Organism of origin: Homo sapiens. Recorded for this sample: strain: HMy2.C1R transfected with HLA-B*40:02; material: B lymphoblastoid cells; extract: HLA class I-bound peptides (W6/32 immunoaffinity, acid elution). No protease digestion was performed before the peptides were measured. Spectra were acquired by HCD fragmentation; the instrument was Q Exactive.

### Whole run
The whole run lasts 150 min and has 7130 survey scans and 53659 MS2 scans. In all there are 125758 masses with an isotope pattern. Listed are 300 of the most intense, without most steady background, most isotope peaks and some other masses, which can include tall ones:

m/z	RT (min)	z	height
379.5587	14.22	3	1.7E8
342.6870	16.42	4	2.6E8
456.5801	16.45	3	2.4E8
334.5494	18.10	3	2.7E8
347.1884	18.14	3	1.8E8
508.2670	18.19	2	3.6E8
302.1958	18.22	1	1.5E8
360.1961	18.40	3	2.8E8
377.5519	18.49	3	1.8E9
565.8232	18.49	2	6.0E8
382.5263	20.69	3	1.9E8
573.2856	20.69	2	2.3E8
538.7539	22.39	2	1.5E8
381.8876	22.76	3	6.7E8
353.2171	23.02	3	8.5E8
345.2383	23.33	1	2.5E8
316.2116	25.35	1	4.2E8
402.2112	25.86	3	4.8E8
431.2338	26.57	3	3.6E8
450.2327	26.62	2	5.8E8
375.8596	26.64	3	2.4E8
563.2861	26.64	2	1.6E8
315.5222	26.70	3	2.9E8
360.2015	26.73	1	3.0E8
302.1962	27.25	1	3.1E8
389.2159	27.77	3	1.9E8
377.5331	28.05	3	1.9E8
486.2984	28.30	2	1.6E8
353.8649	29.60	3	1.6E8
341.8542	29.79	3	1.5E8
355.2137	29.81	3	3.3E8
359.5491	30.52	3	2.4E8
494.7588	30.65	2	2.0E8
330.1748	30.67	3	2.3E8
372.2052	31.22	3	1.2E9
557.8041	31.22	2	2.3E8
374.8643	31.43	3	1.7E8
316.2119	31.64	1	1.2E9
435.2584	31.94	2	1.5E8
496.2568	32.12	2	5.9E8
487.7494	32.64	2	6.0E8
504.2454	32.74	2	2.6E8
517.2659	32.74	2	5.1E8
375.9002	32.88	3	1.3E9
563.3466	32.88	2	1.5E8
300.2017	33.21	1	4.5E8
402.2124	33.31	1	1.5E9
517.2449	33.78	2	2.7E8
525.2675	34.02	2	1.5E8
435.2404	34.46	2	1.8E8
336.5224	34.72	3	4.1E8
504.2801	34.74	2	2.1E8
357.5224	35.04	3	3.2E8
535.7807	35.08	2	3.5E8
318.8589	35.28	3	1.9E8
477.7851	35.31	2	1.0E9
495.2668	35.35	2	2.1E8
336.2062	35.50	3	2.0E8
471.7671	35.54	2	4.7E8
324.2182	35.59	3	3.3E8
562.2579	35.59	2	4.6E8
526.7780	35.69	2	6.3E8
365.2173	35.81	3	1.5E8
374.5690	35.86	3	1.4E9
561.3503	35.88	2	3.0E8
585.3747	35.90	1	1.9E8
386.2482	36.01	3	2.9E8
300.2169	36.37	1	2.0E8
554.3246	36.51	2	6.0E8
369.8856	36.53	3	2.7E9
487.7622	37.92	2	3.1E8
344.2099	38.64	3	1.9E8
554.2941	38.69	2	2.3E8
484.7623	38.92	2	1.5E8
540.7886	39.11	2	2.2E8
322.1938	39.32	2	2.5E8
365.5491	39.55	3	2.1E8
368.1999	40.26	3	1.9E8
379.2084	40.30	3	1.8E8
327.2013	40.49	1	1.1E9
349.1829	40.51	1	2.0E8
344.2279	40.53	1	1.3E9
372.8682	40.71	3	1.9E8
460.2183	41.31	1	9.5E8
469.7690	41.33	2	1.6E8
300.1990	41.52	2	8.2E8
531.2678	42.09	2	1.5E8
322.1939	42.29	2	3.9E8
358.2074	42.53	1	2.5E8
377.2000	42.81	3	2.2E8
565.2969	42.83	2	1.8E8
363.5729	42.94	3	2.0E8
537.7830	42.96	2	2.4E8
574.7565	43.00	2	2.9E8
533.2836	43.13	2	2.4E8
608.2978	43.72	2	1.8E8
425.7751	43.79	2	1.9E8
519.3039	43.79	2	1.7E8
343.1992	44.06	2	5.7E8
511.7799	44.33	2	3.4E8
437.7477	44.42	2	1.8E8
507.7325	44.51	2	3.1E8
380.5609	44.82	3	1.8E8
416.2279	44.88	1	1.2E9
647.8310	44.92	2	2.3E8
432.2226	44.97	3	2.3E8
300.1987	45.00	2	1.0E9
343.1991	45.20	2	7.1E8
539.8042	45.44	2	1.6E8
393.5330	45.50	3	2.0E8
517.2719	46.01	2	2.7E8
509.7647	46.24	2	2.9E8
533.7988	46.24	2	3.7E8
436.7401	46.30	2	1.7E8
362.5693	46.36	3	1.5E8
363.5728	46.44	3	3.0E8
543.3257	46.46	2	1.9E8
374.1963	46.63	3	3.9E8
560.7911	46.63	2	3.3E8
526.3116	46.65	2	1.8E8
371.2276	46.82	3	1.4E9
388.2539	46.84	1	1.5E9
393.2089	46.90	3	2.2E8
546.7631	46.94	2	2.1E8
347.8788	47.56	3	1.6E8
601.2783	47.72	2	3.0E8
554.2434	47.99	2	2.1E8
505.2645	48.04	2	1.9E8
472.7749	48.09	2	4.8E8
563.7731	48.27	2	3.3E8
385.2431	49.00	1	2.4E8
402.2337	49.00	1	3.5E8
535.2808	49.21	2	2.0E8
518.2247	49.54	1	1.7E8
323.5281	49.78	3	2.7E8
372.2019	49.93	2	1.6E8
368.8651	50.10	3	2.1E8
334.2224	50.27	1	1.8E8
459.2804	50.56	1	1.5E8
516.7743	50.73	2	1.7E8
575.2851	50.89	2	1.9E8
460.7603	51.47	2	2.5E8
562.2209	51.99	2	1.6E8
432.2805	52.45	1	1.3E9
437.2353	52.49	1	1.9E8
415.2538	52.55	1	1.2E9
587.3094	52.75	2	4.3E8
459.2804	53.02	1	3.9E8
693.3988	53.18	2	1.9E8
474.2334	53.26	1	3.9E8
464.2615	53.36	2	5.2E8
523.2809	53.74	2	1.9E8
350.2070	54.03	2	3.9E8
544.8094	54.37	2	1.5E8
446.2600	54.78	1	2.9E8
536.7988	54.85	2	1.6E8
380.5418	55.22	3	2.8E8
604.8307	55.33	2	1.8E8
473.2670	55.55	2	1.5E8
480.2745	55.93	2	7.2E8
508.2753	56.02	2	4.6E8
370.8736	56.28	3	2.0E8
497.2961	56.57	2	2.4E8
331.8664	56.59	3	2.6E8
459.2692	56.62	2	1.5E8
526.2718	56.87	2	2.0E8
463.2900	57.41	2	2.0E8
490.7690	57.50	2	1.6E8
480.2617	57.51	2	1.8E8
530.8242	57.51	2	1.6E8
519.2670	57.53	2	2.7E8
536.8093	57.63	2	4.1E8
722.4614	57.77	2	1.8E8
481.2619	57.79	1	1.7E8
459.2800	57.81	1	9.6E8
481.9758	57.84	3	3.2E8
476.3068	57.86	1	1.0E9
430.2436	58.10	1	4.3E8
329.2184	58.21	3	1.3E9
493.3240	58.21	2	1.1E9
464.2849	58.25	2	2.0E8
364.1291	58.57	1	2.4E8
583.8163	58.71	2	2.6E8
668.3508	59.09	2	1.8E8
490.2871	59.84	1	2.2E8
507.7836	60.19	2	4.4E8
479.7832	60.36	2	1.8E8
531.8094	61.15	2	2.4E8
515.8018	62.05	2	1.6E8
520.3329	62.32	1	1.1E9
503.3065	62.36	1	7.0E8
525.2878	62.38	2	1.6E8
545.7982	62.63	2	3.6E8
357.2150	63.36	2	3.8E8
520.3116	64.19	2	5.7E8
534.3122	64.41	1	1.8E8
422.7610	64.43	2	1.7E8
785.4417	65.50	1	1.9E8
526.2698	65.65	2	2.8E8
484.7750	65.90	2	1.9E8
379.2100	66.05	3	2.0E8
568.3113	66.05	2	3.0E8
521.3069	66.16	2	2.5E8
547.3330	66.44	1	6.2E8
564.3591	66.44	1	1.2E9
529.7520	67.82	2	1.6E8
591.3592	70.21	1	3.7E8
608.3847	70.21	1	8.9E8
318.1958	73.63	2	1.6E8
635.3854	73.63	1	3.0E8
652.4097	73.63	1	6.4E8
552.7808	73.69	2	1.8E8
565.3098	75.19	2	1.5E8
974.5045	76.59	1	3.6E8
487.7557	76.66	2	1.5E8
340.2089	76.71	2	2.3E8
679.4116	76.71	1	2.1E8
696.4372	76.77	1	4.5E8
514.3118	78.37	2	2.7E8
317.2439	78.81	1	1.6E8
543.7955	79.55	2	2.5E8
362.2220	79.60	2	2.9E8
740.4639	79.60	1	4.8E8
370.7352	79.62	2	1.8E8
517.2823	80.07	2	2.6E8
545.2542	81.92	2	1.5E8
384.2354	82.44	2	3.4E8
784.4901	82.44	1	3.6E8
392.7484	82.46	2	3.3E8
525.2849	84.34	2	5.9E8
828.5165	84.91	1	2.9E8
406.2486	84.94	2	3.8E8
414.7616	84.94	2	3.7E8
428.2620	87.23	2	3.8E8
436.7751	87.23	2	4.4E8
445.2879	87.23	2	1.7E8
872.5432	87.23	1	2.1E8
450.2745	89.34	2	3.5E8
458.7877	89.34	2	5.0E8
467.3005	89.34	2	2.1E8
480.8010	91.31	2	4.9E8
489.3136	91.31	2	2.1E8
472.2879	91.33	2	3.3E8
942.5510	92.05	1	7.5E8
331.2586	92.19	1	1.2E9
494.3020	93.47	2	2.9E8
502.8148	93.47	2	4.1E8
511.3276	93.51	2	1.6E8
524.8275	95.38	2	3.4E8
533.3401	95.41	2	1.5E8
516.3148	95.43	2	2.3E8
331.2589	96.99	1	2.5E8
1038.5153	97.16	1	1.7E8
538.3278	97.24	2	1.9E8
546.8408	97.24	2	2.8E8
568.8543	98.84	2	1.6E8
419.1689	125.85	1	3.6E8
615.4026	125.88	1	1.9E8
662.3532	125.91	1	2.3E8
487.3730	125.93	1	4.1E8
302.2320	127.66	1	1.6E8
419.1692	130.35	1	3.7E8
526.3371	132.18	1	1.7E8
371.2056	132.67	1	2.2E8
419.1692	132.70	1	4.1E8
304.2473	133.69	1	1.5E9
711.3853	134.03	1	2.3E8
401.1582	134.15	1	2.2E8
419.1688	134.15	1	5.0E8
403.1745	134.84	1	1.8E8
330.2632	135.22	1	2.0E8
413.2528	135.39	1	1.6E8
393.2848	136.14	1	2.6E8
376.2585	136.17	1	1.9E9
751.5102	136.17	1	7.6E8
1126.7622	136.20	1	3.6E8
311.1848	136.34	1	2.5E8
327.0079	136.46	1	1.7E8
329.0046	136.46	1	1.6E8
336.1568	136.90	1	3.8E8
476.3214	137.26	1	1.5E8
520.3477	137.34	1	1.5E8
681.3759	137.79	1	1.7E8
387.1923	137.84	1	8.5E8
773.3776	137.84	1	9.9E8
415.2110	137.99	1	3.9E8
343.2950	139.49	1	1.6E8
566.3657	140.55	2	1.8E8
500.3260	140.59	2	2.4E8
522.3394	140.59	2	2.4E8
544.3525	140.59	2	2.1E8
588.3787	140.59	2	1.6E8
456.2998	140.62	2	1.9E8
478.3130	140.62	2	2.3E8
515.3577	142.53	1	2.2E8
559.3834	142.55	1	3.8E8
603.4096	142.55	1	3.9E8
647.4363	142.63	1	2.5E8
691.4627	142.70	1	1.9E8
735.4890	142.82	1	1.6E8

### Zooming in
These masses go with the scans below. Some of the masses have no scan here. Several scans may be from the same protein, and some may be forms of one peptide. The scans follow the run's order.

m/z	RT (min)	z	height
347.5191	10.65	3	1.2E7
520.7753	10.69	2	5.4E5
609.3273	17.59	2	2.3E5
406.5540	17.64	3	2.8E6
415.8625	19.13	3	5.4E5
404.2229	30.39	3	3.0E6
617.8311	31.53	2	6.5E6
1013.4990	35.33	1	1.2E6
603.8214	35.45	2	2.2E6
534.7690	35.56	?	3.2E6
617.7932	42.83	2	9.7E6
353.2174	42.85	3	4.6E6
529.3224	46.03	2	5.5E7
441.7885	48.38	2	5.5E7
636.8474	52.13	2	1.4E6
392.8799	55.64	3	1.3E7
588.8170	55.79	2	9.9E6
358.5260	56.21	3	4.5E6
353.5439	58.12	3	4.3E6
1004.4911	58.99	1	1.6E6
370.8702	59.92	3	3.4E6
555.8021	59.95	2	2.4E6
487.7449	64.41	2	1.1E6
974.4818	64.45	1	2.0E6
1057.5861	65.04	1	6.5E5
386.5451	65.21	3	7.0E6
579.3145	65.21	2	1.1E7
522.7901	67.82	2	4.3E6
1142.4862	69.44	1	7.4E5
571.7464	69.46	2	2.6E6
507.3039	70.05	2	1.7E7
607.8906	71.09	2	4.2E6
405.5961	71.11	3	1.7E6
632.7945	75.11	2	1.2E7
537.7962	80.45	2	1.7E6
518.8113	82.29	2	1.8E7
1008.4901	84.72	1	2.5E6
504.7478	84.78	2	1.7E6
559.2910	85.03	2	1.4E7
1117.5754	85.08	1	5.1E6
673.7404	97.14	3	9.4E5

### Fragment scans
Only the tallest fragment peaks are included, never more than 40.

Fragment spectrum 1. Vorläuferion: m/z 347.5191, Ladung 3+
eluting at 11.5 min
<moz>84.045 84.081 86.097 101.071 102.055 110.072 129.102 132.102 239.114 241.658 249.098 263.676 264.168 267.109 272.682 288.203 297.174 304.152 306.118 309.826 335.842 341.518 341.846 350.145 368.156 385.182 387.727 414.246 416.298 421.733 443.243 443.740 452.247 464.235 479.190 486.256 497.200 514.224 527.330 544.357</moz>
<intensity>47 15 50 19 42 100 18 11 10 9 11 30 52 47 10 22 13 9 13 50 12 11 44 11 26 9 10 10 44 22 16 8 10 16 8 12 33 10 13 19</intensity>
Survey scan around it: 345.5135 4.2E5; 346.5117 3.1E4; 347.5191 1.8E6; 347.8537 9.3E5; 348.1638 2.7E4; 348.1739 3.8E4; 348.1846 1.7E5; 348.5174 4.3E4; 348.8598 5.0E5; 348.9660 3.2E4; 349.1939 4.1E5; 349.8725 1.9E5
Fragment ions: y1 +L at 132.102 | y2 +R at 288.203 | y3 +K at 416.298 | y4 +Q at 544.357 | y4++ at 272.682 | y6++ +TE at 387.727 | y7++ +E at 452.247 | b2 +HE at 267.109 | b3 +T at 368.156 | b4 +E at 497.200 | y4-NH3 at 527.330 | y4-NH3++ at 264.168 | y7-H2O++ at 443.243 | y7-NH3++ at 443.740 | b3-H2O at 350.145 | b4-H2O at 479.190 | a2 at 239.114 | precursor-H2O+++ at 341.518 | precursor-NH3+++ at 341.846 | imm(E-H2O) at 84.045 | imm(K-NH3) at 84.081 | imm(L/I) at 86.097 | imm(Q) at 101.071 | imm(E) at 102.055 | imm(H) at 110.072
First choice: HETEQKRL 90%

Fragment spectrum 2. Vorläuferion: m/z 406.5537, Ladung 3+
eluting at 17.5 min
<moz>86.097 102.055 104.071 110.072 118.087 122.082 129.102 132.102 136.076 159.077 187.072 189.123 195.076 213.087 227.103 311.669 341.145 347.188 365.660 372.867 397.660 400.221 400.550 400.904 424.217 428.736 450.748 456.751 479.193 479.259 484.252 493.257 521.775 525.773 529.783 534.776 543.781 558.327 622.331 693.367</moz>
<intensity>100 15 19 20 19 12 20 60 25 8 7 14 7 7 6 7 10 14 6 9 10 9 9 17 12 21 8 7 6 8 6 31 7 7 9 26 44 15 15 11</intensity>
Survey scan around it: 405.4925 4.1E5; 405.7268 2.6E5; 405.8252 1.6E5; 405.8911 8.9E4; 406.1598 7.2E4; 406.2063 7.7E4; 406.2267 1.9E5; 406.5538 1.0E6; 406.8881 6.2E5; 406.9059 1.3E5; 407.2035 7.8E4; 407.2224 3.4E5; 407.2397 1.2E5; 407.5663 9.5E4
Fragment ions: y1 +L at 132.102 | b2 +GE at 187.072 | b8++ at 428.736 | b9++ +E at 493.257 | b10++ +T at 543.781 | b9-H2O++ at 484.252 | b10-H2O++ at 534.776 | a2 at 159.077 | precursor-H2O+++ at 400.550 | imm(L/I) at 86.097 | imm(E) at 102.055
First choice: GEKRKAADETL 90%

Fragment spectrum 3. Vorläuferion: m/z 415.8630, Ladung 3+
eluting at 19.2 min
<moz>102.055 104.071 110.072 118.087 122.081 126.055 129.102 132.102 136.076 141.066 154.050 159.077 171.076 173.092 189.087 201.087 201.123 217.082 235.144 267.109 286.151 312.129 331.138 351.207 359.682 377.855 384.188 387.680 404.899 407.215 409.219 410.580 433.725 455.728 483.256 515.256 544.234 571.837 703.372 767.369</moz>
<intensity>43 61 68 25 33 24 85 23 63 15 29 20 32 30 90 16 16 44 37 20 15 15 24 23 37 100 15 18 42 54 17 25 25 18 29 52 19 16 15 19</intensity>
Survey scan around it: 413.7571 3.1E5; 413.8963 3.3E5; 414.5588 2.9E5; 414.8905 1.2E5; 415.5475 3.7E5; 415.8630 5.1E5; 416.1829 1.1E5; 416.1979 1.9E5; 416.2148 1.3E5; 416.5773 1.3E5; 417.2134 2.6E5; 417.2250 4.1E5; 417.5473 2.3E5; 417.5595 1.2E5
Fragment ions: y6 at 767.369 | y6++ at 384.188 | y7++ +V at 433.725 | y8++ +Y at 515.256 | b2 +SE at 217.082 | y1-H2O at 102.055 | y6-CH4SO at 703.372 | y8-CH4SO++ at 483.256 | a2 at 189.087 | imm(Y) at 136.076
First choice: SEYVSRM[+15.9949]KET 75%

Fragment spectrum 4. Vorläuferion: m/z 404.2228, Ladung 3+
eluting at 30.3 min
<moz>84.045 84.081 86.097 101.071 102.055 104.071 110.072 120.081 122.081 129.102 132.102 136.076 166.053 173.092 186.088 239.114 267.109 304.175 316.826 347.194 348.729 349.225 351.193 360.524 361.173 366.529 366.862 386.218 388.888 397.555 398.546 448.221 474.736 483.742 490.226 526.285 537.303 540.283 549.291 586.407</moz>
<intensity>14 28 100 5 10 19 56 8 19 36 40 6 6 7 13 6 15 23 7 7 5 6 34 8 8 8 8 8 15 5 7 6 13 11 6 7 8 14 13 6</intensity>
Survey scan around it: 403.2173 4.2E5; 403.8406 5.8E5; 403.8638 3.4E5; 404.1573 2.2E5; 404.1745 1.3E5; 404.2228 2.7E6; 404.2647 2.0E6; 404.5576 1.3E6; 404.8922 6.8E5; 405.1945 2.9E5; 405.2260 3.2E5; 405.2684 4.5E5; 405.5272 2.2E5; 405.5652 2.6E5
Compared with scan 1, this peptide measures about 170.11 Da heavier. The peaks in common include scan 1's b2 and y1. Shifted by that mass, divided by the ion's charge: that scan's y3 to 586.407 (y5 here), y7++ to 537.303 (y9++ here).
Fragment ions: y1 +L at 132.102 | y5 at 586.407 | y9++ at 537.303 | b2 +HE at 267.109 | b9++ at 540.283 | y6-NH3++ at 349.225 | a2 at 239.114 | precursor-NH3+++ at 398.546 | imm(E-H2O) at 84.045 | imm(K-NH3) at 84.081 | imm(L/I) at 86.097 | imm(Q) at 101.071 | imm(E) at 102.055 | imm(H) at 110.072
First choice: HETEQKRLGL 80% / HEDGARTKALL 15%
The evidence is split between these peptides.

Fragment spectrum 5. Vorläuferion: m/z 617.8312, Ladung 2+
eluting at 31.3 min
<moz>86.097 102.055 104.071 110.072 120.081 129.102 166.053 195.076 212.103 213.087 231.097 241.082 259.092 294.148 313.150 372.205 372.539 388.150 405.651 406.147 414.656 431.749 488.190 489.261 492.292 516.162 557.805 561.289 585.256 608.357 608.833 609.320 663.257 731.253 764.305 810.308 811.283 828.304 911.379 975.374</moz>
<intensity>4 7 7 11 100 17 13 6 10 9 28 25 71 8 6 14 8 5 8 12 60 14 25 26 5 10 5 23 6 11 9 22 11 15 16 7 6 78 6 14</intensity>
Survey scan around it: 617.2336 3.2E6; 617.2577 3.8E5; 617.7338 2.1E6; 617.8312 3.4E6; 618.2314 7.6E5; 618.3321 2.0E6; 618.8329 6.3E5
Fragment ions: y7++ at 431.749 | y8++ +D at 489.261 | precursor-H2O++ at 608.833 | precursor-NH3++ at 609.320 | imm(L/I) at 86.097 | imm(E) at 102.055
First choice: KEDRGRPYTL 60%

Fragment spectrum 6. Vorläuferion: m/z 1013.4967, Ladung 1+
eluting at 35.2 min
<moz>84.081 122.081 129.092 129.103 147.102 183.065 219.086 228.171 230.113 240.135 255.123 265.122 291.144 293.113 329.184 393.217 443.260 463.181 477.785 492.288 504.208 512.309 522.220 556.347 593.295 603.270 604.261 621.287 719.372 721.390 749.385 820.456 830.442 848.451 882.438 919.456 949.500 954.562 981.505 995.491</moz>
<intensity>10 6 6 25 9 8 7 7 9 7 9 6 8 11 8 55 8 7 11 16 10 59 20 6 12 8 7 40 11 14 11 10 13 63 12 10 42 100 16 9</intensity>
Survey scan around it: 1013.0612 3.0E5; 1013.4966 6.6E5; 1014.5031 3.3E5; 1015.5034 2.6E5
Fragment ions: y2 +VM[+15.9949] at 265.122 | y3 +K at 393.217 | y4 +V at 492.288 | y6 +TQ at 721.390 | b2 +YE at 293.113 | b4 +TQ at 522.220 | b5 +V at 621.287 | b6 +K at 749.385 | b7 +V at 848.451 | y5-CH4SO at 556.347 | b4-H2O at 504.208 | b5-NH3 at 604.261 | b7-H2O at 830.442 | a5 at 593.295 | a7 at 820.456 | precursor-CH4SO at 949.500 | precursor-H2O at 995.491 | int. VK at 228.171 | int. TQ at 230.113 | int. TQV at 329.184 | imm(K-NH3) at 84.081
First choice: YETQVKVM[+15.9949] 99%

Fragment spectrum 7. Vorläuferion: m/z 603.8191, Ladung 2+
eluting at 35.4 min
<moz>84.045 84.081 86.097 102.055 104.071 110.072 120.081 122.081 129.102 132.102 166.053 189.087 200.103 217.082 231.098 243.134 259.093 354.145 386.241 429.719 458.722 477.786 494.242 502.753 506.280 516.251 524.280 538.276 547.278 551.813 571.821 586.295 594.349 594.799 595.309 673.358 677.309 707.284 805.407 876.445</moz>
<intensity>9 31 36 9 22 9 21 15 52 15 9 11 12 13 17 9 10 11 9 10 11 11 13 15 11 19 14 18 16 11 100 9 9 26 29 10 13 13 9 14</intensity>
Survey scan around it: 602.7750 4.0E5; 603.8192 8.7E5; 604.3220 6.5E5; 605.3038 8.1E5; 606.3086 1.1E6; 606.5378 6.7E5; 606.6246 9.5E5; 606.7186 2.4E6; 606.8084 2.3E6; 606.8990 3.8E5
Fragment ions: y1 +L at 132.102 | b5 at 677.309 | b6 +K at 805.407 | b7 +A at 876.445 | b8++ +Q at 502.753 | b9++ +A at 538.276 | b7-H2O++ at 429.719 | b8-NH3++ at 494.242 | precursor-CH4SO++ at 571.821 | precursor-NH3++ at 595.309 | imm(E-H2O) at 84.045 | imm(K-NH3) at 84.081 | imm(L/I) at 86.097 | imm(E) at 102.055
First choice: M[+15.9949]ERIMKAQAL 55% / MERIM[+15.9949]KAQAL 45%
The fragments leave the site open.

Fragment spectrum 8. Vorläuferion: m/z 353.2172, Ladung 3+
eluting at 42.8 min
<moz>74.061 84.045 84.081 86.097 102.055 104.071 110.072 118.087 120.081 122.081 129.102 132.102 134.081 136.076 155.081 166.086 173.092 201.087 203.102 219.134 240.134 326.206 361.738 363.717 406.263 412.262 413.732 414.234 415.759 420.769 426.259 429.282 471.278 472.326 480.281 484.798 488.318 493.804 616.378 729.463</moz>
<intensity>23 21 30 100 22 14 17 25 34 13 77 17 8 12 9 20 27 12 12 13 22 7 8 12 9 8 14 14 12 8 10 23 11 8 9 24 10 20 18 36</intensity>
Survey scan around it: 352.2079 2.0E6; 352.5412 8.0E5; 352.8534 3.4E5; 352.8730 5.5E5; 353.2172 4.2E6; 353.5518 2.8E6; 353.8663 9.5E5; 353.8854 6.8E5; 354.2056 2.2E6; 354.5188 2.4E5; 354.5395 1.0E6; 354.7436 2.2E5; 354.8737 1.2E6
Fragment ions: y1 +V at 118.087 | y2 +T at 219.134 | y4 +RI at 488.318 | y5 +Q at 616.378 | y6 +L at 729.463 | y7++ +K at 429.282 | y8++ +E at 493.804 | b2 +AE at 201.087 | b6++ at 363.717 | y7-NH3++ at 420.769 | y8-H2O++ at 484.798 | a2 at 173.092 | imm(T) at 74.061 | imm(E-H2O) at 84.045 | imm(K-NH3) at 84.081 | imm(L/I) at 86.097 | imm(E) at 102.055
First choice: AEKLQRITV 99%

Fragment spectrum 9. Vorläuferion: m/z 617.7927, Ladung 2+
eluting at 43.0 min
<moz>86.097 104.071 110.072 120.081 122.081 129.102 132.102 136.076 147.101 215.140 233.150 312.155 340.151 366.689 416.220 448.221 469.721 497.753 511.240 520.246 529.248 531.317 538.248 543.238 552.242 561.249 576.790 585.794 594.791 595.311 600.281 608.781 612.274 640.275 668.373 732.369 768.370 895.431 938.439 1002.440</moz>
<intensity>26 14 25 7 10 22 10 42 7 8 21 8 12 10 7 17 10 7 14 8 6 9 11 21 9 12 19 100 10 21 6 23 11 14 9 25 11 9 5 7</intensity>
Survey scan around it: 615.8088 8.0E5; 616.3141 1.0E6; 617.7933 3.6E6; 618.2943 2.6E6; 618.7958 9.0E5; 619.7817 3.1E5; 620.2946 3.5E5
Fragment ions: y1 +L at 132.102 | y2 +T at 233.150 | y5 +KSM[+15.9949] at 595.311 | y6 +H at 732.369 | y6++ at 366.689 | y7 +Y at 895.431 | y7++ at 448.221 | y8++ +V at 497.753 | b3 +[-17.0265]-QEV at 340.151 | b5 +YH at 640.275 | b6 +K at 768.370 | b8 +SM[+15.9949] at 1002.440 | b9++ +T at 552.242 | y2-H2O at 215.140 | y5-CH4SO at 531.317 | y6-CH4SO at 668.373 | y7-CH4SO++ at 416.220 | b8-CH4SO at 938.439 | b9-H2O++ at 543.238 | a3 at 312.155 | a5 at 612.274 | precursor-CH4SO++ at 585.794 | precursor-H2O++ at 608.781 | imm(L/I) at 86.097 | imm(H) at 110.072 | imm(Y) at 136.076
First choice: [-17.0265]-QEVYHKSM[+15.9949]TL 99%

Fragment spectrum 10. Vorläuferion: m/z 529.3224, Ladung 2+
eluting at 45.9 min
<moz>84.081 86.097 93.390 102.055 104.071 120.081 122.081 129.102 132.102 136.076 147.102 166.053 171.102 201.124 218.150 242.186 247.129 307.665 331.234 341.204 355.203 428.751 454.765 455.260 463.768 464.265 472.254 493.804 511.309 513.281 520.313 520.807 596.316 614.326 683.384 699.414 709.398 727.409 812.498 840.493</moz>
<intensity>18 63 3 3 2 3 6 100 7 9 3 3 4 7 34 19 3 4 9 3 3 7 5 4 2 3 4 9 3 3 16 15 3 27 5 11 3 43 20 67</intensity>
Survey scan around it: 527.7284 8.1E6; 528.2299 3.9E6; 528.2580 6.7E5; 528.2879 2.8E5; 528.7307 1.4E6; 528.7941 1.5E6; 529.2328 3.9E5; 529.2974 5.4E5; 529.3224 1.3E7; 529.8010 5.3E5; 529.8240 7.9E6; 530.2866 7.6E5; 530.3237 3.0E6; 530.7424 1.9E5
Fragment ions: y2 +KA at 218.150 | y3 +L at 331.234 | b4 at 513.281 | b5 +T at 614.326 | b5++ at 307.665 | b6 +I at 727.409 | b7 +L at 840.493 | y2-NH3 at 201.124 | b5-H2O at 596.316 | b6-H2O at 709.398 | b6-H2O++ at 355.203 | a6 at 699.414 | a7 at 812.498 | precursor-H2O++ at 520.313 | precursor-NH3++ at 520.807 | int. LK at 242.186 | imm(K-NH3) at 84.081 | imm(L/I) at 86.097 | imm(E) at 102.055
First choice: REINTILKA 95%

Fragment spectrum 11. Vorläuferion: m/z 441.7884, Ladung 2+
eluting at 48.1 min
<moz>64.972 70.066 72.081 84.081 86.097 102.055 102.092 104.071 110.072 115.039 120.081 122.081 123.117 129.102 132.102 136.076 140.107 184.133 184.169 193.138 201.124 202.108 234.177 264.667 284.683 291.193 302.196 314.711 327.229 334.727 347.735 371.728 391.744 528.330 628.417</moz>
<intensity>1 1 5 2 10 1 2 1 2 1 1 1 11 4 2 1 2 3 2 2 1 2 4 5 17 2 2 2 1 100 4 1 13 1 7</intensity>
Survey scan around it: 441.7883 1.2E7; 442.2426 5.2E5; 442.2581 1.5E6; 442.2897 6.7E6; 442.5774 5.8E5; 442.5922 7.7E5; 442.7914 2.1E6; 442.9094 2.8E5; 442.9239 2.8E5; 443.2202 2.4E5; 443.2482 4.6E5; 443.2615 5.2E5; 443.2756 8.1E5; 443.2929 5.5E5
Fragment ions: nothing assigned
First choice: no reliable match

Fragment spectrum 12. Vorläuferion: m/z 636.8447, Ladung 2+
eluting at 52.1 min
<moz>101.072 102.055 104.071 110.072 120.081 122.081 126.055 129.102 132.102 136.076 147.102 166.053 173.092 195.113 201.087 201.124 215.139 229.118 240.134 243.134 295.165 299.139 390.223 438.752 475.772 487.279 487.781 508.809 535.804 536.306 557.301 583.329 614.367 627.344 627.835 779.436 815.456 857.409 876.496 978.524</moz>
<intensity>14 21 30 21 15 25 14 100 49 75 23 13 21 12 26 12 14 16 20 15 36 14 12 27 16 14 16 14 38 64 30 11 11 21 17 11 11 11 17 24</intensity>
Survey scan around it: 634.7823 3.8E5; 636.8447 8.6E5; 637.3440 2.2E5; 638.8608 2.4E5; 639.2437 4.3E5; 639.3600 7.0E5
Fragment ions: y1 +I at 132.102 | y2 +Y at 295.165 | b7 at 815.456 | b8 +Y at 978.524 | b2-H2O at 240.134 | precursor-H2O++ at 627.835 | imm(Q) at 101.072 | imm(E) at 102.055 | imm(Y) at 136.076
First choice: KETQKSIYYI 90%

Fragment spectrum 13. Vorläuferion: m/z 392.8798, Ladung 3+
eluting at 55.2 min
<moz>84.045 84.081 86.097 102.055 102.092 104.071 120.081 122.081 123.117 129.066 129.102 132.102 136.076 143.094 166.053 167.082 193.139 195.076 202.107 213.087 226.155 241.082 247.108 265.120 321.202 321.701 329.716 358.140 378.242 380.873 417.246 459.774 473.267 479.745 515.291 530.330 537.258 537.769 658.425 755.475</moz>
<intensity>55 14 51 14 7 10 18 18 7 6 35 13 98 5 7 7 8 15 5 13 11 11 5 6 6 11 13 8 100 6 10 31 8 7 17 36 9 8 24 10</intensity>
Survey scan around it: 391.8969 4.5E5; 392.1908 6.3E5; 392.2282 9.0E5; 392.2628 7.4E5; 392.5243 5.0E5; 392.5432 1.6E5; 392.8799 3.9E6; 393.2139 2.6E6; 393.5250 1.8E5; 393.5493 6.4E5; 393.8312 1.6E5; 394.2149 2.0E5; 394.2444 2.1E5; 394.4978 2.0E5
Fragment ions: y1 +L at 132.102 | y3 +RE at 417.246 | y4 +L at 530.330 | y5 +K at 658.425 | y5++ at 329.716 | y6 +P at 755.475 | y6++ at 378.242 | y7++ +Y at 459.774 | y5-NH3++ at 321.202 | y8-H2O++ at 515.291 | b2-H2O at 241.082 | a1 at 102.055 | int. PK at 226.155 | imm(E-H2O) at 84.045 | imm(K-NH3) at 84.081 | imm(L/I) at 86.097 | imm(Y) at 136.076
First choice: EEYPKLREL 99%

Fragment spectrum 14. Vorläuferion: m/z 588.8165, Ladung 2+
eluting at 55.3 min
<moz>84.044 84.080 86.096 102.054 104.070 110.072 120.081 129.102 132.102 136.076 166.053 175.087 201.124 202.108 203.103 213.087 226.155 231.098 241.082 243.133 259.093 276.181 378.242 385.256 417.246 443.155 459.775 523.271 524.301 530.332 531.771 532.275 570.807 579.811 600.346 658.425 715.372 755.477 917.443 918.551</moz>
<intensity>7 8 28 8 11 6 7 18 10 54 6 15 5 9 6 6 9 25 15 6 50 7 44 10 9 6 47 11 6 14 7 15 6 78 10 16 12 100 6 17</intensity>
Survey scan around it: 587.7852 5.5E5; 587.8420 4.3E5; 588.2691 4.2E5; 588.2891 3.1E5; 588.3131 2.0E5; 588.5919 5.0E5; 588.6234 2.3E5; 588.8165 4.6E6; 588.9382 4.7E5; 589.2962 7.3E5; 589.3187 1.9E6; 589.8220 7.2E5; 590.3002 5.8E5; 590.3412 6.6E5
The same neutral mass as scan 13, at another charge and at about the same time. Shared peaks include that scan's y1, y3, y4, y5, y6, y6++ and y7++.
Fragment ions: y1 +L at 132.102 | y3 +RE at 417.246 | y4 +L at 530.332 | y5 +K at 658.425 | y6 +P at 755.477 | y6++ at 378.242 | y7++ +Y at 459.775 | y8++ +E at 524.301 | b2 +EE at 259.093 | b8++ at 523.271 | y2-H2O at 243.133 | b2-H2O at 241.082 | a1 at 102.054 | a2 at 231.098 | precursor-H2O++ at 579.811 | int. PK at 226.155 | imm(E-H2O) at 84.044 | imm(K-NH3) at 84.080 | imm(L/I) at 86.096 | imm(Y) at 136.076
First choice: EEYPKLREL 99%

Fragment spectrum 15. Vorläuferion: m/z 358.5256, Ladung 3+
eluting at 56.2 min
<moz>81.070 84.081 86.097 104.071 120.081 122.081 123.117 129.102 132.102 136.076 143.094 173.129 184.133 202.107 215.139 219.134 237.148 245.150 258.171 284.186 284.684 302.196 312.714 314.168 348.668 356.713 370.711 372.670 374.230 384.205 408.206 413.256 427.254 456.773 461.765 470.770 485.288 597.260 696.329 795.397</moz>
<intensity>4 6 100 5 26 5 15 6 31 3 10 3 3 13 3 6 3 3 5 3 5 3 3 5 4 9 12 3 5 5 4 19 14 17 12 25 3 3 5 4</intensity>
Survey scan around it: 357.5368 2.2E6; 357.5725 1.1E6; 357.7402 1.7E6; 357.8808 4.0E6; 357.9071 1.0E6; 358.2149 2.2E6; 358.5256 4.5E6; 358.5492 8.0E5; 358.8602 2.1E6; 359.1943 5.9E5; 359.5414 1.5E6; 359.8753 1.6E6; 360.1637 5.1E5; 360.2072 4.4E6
Fragment ions: y1 +L at 132.102 | b5 at 597.260 | b6 +V at 696.329 | b6++ at 348.668 | b7 +V at 795.397 | int. DVV at 314.168 | imm(K-NH3) at 84.081 | imm(L/I) at 86.097 | imm(F) at 120.081
First choice: SEKHDVVFL 80%

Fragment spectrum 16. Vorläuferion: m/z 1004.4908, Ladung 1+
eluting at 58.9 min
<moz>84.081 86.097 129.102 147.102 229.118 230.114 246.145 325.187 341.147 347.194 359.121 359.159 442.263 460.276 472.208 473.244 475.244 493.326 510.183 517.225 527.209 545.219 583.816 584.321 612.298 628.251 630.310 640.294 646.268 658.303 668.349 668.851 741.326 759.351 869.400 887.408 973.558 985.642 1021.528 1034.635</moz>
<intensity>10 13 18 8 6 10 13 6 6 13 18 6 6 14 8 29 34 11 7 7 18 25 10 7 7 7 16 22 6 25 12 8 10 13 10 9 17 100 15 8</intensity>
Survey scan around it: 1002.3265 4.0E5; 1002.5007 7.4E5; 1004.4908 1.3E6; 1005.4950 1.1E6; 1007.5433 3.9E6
Fragment ions: y2 +QV at 246.145 | y3 +T at 347.194 | y4 +I at 460.276 | b4 at 359.121 | b6 +SV at 545.219 | b7 +I at 658.303 | b8 +T at 759.351 | b9 +Q at 887.408 | y4-H2O at 442.263 | b6-H2O at 527.209 | b7-H2O at 640.294 | b9-H2O at 869.400 | a6 at 517.225 | a7 at 630.310 | imm(L/I) at 86.097
First choice: GEGDSVITQV 99%

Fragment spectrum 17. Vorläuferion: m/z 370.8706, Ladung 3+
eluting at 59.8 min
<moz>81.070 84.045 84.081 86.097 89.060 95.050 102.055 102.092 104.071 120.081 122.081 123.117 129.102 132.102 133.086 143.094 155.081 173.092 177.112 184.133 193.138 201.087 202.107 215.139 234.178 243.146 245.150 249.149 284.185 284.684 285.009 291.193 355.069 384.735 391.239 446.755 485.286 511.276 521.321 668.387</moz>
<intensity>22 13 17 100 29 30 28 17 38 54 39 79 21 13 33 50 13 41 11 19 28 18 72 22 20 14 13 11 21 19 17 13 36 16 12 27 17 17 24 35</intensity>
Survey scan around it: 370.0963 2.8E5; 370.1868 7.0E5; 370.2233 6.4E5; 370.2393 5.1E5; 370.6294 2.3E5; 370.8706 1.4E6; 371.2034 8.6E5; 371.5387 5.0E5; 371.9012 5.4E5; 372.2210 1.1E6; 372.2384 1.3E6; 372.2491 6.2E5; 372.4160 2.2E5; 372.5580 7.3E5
Fragment ions: y4 at 521.321 | y5 +F at 668.387 | y6++ +L at 391.239 | b2 +AE at 201.087 | y7-H2O++ at 446.755 | y8-H2O++ at 511.276 | a2 at 173.092 | imm(E-H2O) at 84.045 | imm(K-NH3) at 84.081 | imm(L/I) at 86.097 | imm(E) at 102.055 | imm(F) at 120.081
First choice: AEELFARKF 99%

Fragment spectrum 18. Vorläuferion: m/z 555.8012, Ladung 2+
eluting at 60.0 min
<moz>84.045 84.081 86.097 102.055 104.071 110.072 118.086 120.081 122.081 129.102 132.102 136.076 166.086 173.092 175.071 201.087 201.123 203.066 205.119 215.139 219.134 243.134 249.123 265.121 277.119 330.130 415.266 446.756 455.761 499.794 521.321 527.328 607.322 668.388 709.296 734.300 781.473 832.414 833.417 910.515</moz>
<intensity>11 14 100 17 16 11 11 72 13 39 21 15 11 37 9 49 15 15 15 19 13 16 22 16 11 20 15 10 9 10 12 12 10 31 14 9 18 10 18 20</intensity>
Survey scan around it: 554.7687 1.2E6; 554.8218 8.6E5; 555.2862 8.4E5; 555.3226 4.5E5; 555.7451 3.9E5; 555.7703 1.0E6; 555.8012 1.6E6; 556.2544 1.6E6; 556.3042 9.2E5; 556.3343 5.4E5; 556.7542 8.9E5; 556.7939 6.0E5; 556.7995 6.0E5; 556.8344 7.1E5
The same neutral mass as scan 17, at another charge and at about the same time. Recurring here: scan 17's b2, y4 and y5.
Fragment ions: y1 +F at 166.086 | y4 +ARK at 521.321 | y5 +F at 668.388 | y6 +L at 781.473 | y7 +E at 910.515 | y7++ at 455.761 | b2 +AE at 201.087 | b3 +E at 330.130 | y7-H2O++ at 446.756 | a2 at 173.092 | int. EL-CO at 215.139 | int. EL at 243.134 | imm(E-H2O) at 84.045 | imm(K-NH3) at 84.081 | imm(L/I) at 86.097 | imm(E) at 102.055 | imm(F) at 120.081
First choice: AEELFARKF 99%

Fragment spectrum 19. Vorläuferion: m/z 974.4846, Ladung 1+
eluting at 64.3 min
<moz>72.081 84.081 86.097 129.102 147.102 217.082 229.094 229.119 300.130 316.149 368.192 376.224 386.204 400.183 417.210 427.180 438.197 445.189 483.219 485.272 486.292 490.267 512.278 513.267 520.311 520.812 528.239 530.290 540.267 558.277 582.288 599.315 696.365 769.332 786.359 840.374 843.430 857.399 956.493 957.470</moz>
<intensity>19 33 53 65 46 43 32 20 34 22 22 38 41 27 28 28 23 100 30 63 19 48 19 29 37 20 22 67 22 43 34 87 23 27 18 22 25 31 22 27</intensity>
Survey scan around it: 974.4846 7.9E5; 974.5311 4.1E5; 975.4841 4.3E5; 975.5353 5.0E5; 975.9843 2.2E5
Fragment ions: y4 at 417.210 | y5 +I at 530.290 | b2 +SE at 217.082 | b4 +LD at 445.189 | b5 +I at 558.277 | b7 +NN at 786.359 | b8 +A at 857.399 | y4-NH3 at 400.183 | y5-NH3 at 513.267 | b4-H2O at 427.180 | b5-H2O at 540.267 | b7-NH3 at 769.332 | b8-NH3 at 840.374 | int. NN at 229.094 | int. LD at 229.119 | int. NNA at 300.130 | imm(V) at 72.081 | imm(L/I) at 86.097
First choice: SELDINNAV 90%

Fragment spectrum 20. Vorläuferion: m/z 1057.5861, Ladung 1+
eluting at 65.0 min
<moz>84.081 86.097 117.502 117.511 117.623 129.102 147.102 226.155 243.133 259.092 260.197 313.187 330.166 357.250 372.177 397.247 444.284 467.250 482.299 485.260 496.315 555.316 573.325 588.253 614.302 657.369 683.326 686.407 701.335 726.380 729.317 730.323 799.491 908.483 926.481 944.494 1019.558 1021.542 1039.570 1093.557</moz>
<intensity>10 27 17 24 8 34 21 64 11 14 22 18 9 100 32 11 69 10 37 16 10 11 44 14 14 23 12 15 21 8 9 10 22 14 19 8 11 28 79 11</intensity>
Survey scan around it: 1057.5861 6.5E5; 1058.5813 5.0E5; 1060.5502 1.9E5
Fragment ions: y2 +KL at 260.197 | y3 +P at 357.250 | y4 +S at 444.284 | y5 +E at 573.325 | y6 +I at 686.407 | y7 +L at 799.491 | b2 +EE at 259.092 | b3 +L at 372.177 | b4 +I at 485.260 | b5 +E at 614.302 | b6 +S at 701.335 | b8 +PK at 926.481 | y5-H2O at 555.316 | b4-H2O at 467.250 | b6-H2O at 683.326 | precursor-H2O at 1039.570 | int. PK at 226.155 | int. EL at 243.133 | int. SPK at 313.187 | int. IES at 330.166 | imm(K-NH3) at 84.081 | imm(L/I) at 86.097
First choice: EELIESPKL 90%

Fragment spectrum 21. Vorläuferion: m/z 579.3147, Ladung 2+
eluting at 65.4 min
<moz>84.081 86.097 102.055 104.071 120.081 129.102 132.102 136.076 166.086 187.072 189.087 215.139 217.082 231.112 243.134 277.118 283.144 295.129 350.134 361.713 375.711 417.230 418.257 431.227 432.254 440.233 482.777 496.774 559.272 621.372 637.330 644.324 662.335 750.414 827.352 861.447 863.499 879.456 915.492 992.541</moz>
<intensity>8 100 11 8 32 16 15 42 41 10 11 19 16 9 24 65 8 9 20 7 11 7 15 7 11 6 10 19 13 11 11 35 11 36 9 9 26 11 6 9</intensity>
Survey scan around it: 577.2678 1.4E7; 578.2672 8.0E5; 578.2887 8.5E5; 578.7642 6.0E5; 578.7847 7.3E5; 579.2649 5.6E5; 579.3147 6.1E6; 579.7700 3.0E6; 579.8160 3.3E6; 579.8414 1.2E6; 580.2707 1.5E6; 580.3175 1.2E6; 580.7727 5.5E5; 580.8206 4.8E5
Fragment ions: y1 +F at 166.086 | y2 +E at 295.129 | y7 at 915.492 | b2 +LE at 243.134 | b5 +KHE at 637.330 | b6 +L at 750.414 | b6++ at 375.711 | b7 +I at 863.499 | b7++ at 432.254 | b8 +E at 992.541 | b8++ at 496.774 | y2-H2O at 277.118 | a2 at 215.139 | imm(K-NH3) at 84.081 | imm(L/I) at 86.097 | imm(E) at 102.055 | imm(F) at 120.081
First choice: LEKHELIEF 99%

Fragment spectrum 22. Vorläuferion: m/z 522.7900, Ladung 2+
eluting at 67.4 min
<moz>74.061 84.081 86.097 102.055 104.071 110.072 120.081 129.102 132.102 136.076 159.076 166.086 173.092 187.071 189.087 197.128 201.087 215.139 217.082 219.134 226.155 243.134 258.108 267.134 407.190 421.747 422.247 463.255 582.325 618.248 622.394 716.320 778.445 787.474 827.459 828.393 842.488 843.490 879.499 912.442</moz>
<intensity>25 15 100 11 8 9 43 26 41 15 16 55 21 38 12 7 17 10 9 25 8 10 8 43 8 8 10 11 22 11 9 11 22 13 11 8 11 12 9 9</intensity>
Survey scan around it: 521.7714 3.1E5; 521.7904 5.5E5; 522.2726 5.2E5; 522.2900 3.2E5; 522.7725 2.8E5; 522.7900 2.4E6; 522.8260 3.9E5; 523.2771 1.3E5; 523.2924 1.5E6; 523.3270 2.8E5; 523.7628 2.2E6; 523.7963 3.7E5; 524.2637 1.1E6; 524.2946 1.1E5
Fragment ions: y1 +F at 166.086 | y2 +T at 267.134 | y4 +PV at 463.255 | y7 +PKV at 787.474 | b2 +GE at 187.071 | b3 +A at 258.108 | b6 +PKV at 582.325 | b8 +PV at 778.445 | b9 +T at 879.499 | a2 at 159.076 | int. PKVPVT at 622.394 | imm(T) at 74.061 | imm(K-NH3) at 84.081 | imm(E) at 102.055 | imm(F) at 120.081
First choice: GEAPKVPVTF 99%

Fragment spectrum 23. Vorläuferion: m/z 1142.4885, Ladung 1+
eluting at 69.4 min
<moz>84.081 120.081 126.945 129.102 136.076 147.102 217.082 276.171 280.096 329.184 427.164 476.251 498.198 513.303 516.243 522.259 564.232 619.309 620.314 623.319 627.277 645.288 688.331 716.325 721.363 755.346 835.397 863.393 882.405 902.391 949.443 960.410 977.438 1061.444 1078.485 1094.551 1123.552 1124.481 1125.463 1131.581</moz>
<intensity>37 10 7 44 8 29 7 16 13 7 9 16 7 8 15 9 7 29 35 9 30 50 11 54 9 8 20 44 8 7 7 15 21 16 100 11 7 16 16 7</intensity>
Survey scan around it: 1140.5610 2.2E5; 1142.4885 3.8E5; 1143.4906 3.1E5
Fragment ions: y2 +NM[+15.9949] at 280.096 | y3 +F at 427.164 | y4 +A at 498.198 | y6 +KE at 755.346 | b4 at 516.243 | b5 +E at 645.288 | b6 +A at 716.325 | b7 +F at 863.393 | b8 +N at 977.438 | b5-H2O at 627.277 | b8-NH3 at 960.410 | a6 at 688.331 | a7 at 835.397 | a8 at 949.443 | precursor-CH4SO at 1078.485 | precursor-H2O at 1124.481 | precursor-NH3 at 1125.463 | int. FK at 276.171 | int. KEA at 329.184 | int. FKEA at 476.251 | imm(K-NH3) at 84.081 | imm(F) at 120.081
First choice: [-17.0265]-QEFKEAFNM[+15.9949] 99%

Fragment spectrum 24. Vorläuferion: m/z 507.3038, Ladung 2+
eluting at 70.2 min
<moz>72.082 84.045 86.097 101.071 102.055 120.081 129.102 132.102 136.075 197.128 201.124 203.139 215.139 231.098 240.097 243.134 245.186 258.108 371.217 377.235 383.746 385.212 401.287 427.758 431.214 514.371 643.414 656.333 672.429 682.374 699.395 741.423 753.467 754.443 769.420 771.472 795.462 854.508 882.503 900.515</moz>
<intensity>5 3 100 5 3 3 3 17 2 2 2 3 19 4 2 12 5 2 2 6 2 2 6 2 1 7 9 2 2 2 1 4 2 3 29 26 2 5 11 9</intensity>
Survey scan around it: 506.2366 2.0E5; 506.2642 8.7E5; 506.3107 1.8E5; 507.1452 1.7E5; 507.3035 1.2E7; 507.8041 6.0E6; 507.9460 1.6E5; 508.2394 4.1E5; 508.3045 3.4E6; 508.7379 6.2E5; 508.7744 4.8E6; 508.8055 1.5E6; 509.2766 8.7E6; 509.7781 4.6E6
Fragment ions: y1 +L at 132.102 | y2 +I at 245.186 | y3 +R at 401.287 | y4 +I at 514.371 | y5 +E at 643.414 | y6 +Q at 771.472 | y7 +E at 900.515 | b2 +IE at 243.134 | b6 at 769.420 | b6++ at 385.212 | b7 +I at 882.503 | y6-H2O at 753.467 | y6-NH3 at 754.443 | y6-H2O++ at 377.235 | a2 at 215.139 | a6 at 741.423 | a7 at 854.508 | int. EQ-H2O at 240.097 | int. EQ at 258.108 | imm(E-H2O) at 84.045 | imm(L/I) at 86.097 | imm(Q) at 101.071 | imm(E) at 102.055
First choice: IEQEIRIL 70% / LEQERILL 15%
The evidence is split between these peptides.

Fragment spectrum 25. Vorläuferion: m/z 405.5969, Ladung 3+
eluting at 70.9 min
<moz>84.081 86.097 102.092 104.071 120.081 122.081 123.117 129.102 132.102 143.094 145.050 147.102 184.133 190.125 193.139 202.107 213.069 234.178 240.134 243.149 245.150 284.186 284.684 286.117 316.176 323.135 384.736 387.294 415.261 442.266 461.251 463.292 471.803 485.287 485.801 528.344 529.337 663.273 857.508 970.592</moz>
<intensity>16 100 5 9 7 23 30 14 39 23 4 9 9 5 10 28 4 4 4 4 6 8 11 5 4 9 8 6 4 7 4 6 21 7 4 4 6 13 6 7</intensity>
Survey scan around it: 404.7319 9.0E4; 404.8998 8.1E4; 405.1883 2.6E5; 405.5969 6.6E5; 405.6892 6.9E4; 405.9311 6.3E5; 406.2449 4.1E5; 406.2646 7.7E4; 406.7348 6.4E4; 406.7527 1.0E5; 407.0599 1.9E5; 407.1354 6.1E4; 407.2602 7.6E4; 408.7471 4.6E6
Fragment ions: y1 +L at 132.102 | b4 at 442.266 | b8 at 857.508 | b9 +I at 970.592 | b9++ at 485.801 | b2-H2O at 240.134 | imm(K-NH3) at 84.081 | imm(L/I) at 86.097
First choice: KEAIKSSLIIL 90%

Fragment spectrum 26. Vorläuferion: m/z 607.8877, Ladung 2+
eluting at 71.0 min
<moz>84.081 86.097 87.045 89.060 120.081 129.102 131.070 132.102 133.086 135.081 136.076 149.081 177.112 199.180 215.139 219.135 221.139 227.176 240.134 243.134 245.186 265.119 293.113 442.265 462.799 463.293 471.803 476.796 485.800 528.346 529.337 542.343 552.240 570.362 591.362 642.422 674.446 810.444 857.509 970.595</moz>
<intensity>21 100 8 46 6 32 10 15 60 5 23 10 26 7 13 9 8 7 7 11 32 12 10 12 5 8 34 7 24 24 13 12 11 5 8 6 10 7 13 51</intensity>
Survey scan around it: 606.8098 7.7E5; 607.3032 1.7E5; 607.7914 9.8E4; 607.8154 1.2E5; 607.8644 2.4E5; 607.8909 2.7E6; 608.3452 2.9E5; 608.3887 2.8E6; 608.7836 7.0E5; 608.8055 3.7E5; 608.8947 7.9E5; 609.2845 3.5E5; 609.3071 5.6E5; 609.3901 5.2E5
The same neutral mass as scan 25, at another charge and at about the same time. The peaks in common include scan 25's b4, b8, b9, b9++ and y1.
Fragment ions: y1 +L at 132.102 | y2 +I at 245.186 | b4 at 442.265 | b5 +K at 570.362 | b8 +SSL at 857.509 | b9 +I at 970.595 | b9++ at 485.800 | b10++ +I at 542.343 | y2-H2O at 227.176 | b2-H2O at 240.134 | b9-H2O++ at 476.796 | imm(K-NH3) at 84.081 | imm(L/I) at 86.097
First choice: KEAIKSSLIIL 99%

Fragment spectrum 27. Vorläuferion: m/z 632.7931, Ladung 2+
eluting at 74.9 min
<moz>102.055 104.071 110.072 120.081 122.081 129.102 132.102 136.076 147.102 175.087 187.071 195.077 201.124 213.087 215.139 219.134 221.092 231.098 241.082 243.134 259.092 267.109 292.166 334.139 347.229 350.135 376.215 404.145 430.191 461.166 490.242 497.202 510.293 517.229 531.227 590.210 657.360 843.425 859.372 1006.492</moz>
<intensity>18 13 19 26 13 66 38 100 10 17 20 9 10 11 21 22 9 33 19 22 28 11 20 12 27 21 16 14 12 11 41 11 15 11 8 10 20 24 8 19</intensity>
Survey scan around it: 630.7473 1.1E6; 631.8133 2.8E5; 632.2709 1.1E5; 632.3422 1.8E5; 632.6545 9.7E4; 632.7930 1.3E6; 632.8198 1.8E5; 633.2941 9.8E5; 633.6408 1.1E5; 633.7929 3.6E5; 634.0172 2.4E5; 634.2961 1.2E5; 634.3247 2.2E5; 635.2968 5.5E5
Fragment ions: y1 +L at 132.102 | y2 +S at 219.134 | y3 +K at 347.229 | y4 +Y at 510.293 | y5 +F at 657.360 | y7 +GE at 843.425 | y8 +Y at 1006.492 | b2 +EE at 259.092 | y2-H2O at 201.124 | b2-H2O at 241.082 | b3-H2O at 404.145 | b4-H2O at 461.166 | b5-H2O at 590.210 | a1 at 102.055 | a2 at 231.098 | int. GE at 187.071 | int. YG at 221.092 | int. YK at 292.166 | int. GEF at 334.139 | int. EYG at 350.135 | int. YGEF at 497.202 | imm(F) at 120.081 | imm(Y) at 136.076
First choice: EEYGEFYKSL 99%

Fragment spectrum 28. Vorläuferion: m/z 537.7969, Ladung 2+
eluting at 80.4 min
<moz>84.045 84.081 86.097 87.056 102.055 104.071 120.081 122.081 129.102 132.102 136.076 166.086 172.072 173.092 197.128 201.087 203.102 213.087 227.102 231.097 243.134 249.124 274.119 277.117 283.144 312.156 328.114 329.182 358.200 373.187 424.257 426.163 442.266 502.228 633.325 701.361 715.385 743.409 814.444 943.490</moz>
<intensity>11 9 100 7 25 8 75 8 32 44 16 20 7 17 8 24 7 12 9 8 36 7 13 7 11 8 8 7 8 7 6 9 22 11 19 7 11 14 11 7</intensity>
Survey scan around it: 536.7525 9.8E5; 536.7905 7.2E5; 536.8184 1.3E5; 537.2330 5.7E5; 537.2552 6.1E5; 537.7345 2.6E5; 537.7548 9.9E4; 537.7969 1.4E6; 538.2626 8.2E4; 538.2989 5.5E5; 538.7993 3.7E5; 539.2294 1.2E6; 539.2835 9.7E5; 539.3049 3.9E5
Fragment ions: y1 +L at 132.102 | y6 at 633.325 | b2 +AE at 201.087 | b3 +K at 329.182 | b4 +I at 442.266 | b7 +PGF at 743.409 | b8 +A at 814.444 | b9 +E at 943.490 | y2-H2O at 243.134 | b3-NH3 at 312.156 | b4-H2O at 424.257 | a2 at 173.092 | int. PGFA at 373.187 | int. PGFAE at 502.228 | imm(E-H2O) at 84.045 | imm(K-NH3) at 84.081 | imm(L/I) at 86.097 | imm(E) at 102.055 | imm(F) at 120.081
First choice: AEKIPGFAEL 99%

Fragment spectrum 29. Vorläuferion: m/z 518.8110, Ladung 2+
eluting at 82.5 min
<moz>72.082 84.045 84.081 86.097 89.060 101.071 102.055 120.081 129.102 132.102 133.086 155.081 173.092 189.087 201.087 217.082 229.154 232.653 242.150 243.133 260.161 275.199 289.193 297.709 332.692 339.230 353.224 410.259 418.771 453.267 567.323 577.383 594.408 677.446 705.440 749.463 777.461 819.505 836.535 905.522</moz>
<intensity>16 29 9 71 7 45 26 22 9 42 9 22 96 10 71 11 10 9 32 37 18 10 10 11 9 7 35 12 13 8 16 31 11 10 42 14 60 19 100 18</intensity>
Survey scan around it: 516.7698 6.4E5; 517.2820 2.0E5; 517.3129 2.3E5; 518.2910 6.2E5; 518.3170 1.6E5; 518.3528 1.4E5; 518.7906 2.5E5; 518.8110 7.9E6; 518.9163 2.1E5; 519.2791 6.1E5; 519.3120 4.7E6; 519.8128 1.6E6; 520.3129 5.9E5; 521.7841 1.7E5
Fragment ions: y1 +L at 132.102 | y2 +Q at 260.161 | y7 at 836.535 | y7++ at 418.771 | b2 +AE at 201.087 | b5 +PRL at 567.323 | b6++ +P at 332.692 | b7 +L at 777.461 | b8 +Q at 905.522 | b8++ at 453.267 | y2-H2O at 242.150 | y2-NH3 at 243.133 | y7-NH3 at 819.505 | y7-NH3++ at 410.259 | a2 at 173.092 | a7 at 749.463 | int. PRLPL at 577.383 | int. PRLPLQ at 705.440 | imm(E-H2O) at 84.045 | imm(L/I) at 86.097 | imm(Q) at 101.071 | imm(E) at 102.055
First choice: AEPRLPLQL 99%

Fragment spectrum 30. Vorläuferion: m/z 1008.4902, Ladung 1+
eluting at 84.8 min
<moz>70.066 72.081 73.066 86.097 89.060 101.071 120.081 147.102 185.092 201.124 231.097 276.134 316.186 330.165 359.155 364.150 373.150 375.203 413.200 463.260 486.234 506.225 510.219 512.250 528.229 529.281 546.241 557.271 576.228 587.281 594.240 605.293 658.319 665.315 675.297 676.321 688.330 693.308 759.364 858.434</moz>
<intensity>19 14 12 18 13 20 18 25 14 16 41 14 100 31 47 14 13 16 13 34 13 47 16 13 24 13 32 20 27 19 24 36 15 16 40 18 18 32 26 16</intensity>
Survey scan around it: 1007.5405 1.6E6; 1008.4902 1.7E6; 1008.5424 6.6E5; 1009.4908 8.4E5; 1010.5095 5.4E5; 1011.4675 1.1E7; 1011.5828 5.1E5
Fragment ions: y3 +PSL at 316.186 | y4 +F at 463.260 | b2 +TE at 231.097 | b3 +V at 330.165 | b5 +TD at 546.241 | b6 +F at 693.308 | y2-H2O at 201.124 | b4-H2O at 413.200 | b5-H2O at 528.229 | b6-H2O at 675.297 | a6 at 665.315 | int. PS at 185.092 | int. TDF at 364.150 | imm(P) at 70.066 | imm(V) at 72.081 | imm(L/I) at 86.097 | imm(F) at 120.081
First choice: TEVTDFPSL 99%

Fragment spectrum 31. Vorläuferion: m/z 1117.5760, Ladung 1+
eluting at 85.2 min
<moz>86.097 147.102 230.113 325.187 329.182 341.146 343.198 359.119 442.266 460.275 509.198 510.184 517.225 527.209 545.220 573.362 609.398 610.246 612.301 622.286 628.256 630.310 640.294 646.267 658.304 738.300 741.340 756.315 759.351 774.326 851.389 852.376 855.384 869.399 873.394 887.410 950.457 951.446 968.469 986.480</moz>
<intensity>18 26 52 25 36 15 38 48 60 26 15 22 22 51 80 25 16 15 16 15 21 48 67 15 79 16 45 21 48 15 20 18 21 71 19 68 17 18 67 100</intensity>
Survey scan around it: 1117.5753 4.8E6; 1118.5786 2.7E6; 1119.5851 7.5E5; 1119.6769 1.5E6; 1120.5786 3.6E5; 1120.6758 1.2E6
Relative to scan 16, the neutral mass is about 113.09 Da heavier. The peaks in common include that scan's b4, b6, b7, b8 and b9. Moved by the same mass: that scan's y3 to 460.275 (y4 here), y4 to 573.362 (y5 here).
Fragment ions: y4 at 460.275 | y5 +I at 573.362 | b4 at 359.119 | b6 +SV at 545.220 | b7 +I at 658.304 | b8 +T at 759.351 | b9 +Q at 887.410 | b10 +V at 986.480 | y4-H2O at 442.266 | b6-H2O at 527.209 | b7-H2O at 640.294 | b8-H2O at 741.340 | b9-H2O at 869.399 | b10-H2O at 968.469 | a6 at 517.225 | a7 at 630.310 | int. TQ at 230.113 | int. ITQ-H2O at 325.187 | int. TQV at 329.182 | int. ITQ at 343.198 | imm(L/I) at 86.097
First choice: GEGDSVITQVL 99%

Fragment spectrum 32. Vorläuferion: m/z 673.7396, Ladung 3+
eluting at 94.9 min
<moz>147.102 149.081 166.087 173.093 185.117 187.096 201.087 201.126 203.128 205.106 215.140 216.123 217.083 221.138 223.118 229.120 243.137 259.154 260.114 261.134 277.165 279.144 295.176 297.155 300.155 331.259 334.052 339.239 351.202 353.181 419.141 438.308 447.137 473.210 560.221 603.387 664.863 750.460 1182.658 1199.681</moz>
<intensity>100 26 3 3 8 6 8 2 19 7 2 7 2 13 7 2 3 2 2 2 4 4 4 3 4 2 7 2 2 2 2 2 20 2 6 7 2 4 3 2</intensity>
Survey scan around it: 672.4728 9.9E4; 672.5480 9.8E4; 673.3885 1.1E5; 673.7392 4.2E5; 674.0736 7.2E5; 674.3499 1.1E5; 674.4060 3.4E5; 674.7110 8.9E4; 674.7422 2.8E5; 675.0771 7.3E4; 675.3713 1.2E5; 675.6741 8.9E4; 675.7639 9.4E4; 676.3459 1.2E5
Fragment ions: nothing assigned
First choice: none found

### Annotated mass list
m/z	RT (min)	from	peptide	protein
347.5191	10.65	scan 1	HETEQKRL	TMBIM6
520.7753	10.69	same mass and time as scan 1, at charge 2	HETEQKRL	TMBIM6
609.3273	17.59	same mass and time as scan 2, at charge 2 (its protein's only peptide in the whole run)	GEKRKAADETL	LIG3 (rests on one peptide)
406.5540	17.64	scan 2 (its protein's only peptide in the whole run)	GEKRKAADETL	LIG3 (rests on one peptide)
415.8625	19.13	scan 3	SEYVSRM[+15.9949]KET (uncertain)	HSP90AB1, if the peptide is right
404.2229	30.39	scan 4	HETEQKRLGL (uncertain)	TMBIM6, if the peptide is right
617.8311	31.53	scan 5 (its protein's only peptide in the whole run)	KEDRGRPYTL (uncertain)	SPOUT1, if the peptide is right (rests on one peptide)
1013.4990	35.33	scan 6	YETQVKVM[+15.9949]	TARDBP
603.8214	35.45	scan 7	M[+15.9949]ERIMKAQAL (site uncertain)	HSP90AB1 (or a close relative)
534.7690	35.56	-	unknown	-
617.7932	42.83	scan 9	[-17.0265]-QEVYHKSM[+15.9949]TL	PSMA5
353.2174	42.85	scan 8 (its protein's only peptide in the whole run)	AEKLQRITV	RRS1 (rests on one peptide)
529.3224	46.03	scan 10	REINTILKA	CDK11A (or a close relative)
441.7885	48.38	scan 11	unknown	-
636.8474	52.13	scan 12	KETQKSIYYI	HSP90AB1
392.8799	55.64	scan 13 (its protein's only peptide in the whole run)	EEYPKLREL	METTL14 (rests on one peptide)
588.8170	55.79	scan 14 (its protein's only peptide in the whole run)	EEYPKLREL	METTL14 (rests on one peptide)
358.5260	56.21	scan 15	SEKHDVVFL (uncertain)	CLTC, if the peptide is right
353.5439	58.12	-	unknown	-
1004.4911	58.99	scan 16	GEGDSVITQV	PSIP1
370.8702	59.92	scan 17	AEELFARKF	CLTC
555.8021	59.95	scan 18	AEELFARKF	CLTC
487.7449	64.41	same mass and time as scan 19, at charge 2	SELDINNAV	-
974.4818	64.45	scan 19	SELDINNAV	-
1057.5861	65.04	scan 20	EELIESPKL	SCAF11
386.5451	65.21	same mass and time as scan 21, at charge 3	LEKHELIEF	CLTC
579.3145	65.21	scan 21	LEKHELIEF	CLTC
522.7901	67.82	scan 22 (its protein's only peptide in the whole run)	GEAPKVPVTF	ZNF282 (or a close relative) (rests on one peptide)
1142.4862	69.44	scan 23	[-17.0265]-QEFKEAFNM[+15.9949]	MYL9 (or a close relative)
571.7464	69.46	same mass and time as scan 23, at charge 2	[-17.0265]-QEFKEAFNM[+15.9949]	MYL9 (or a close relative)
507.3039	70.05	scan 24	IEQEIRIL (uncertain)	YME1L1, if the peptide is right
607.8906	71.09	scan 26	KEAIKSSLIIL	PSMA5
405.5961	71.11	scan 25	KEAIKSSLIIL	PSMA5
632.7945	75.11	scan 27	EEYGEFYKSL	HSP90AB1 (or a close relative)
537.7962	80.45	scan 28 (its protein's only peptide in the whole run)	AEKIPGFAEL	NR4A1 (rests on one peptide)
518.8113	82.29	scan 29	AEPRLPLQL	DARS1
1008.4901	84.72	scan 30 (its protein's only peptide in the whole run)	TEVTDFPSL	ALMS1 (rests on one peptide)
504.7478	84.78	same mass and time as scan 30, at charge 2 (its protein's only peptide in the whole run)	TEVTDFPSL	ALMS1 (rests on one peptide)
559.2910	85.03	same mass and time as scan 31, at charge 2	GEGDSVITQVL	PSIP1
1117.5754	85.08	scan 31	GEGDSVITQVL	PSIP1
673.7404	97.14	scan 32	unknown	-

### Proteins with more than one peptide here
- Scans 7, 12 and 27: 3 peptides of Heat shock protein HSP 90-beta (HSP90AB1, P08238). These scans cover residues 299-308, 477-486 and 602-611 of its 724 residues. 2 of the peptides could also come from a close relative. Scan 3 may belong here too.
- Scans 9, 25 and 26: 2 peptides of Proteasome subunit alpha type-5 (PSMA5, P28066). These scans cover residues 182-202 of its 241 residues.
- Scans 16 and 31: 2 peptides of PC4 and SFRS1-interacting protein (PSIP1, O75475). These scans cover residues 430-440 of its 530 residues.
- Scans 17, 18 and 21: 2 peptides of Clathrin heavy chain 1 (CLTC, Q00610). These scans cover residues 360-368 and 1499-1507 of its 1675 residues. Scan 15 may belong here too.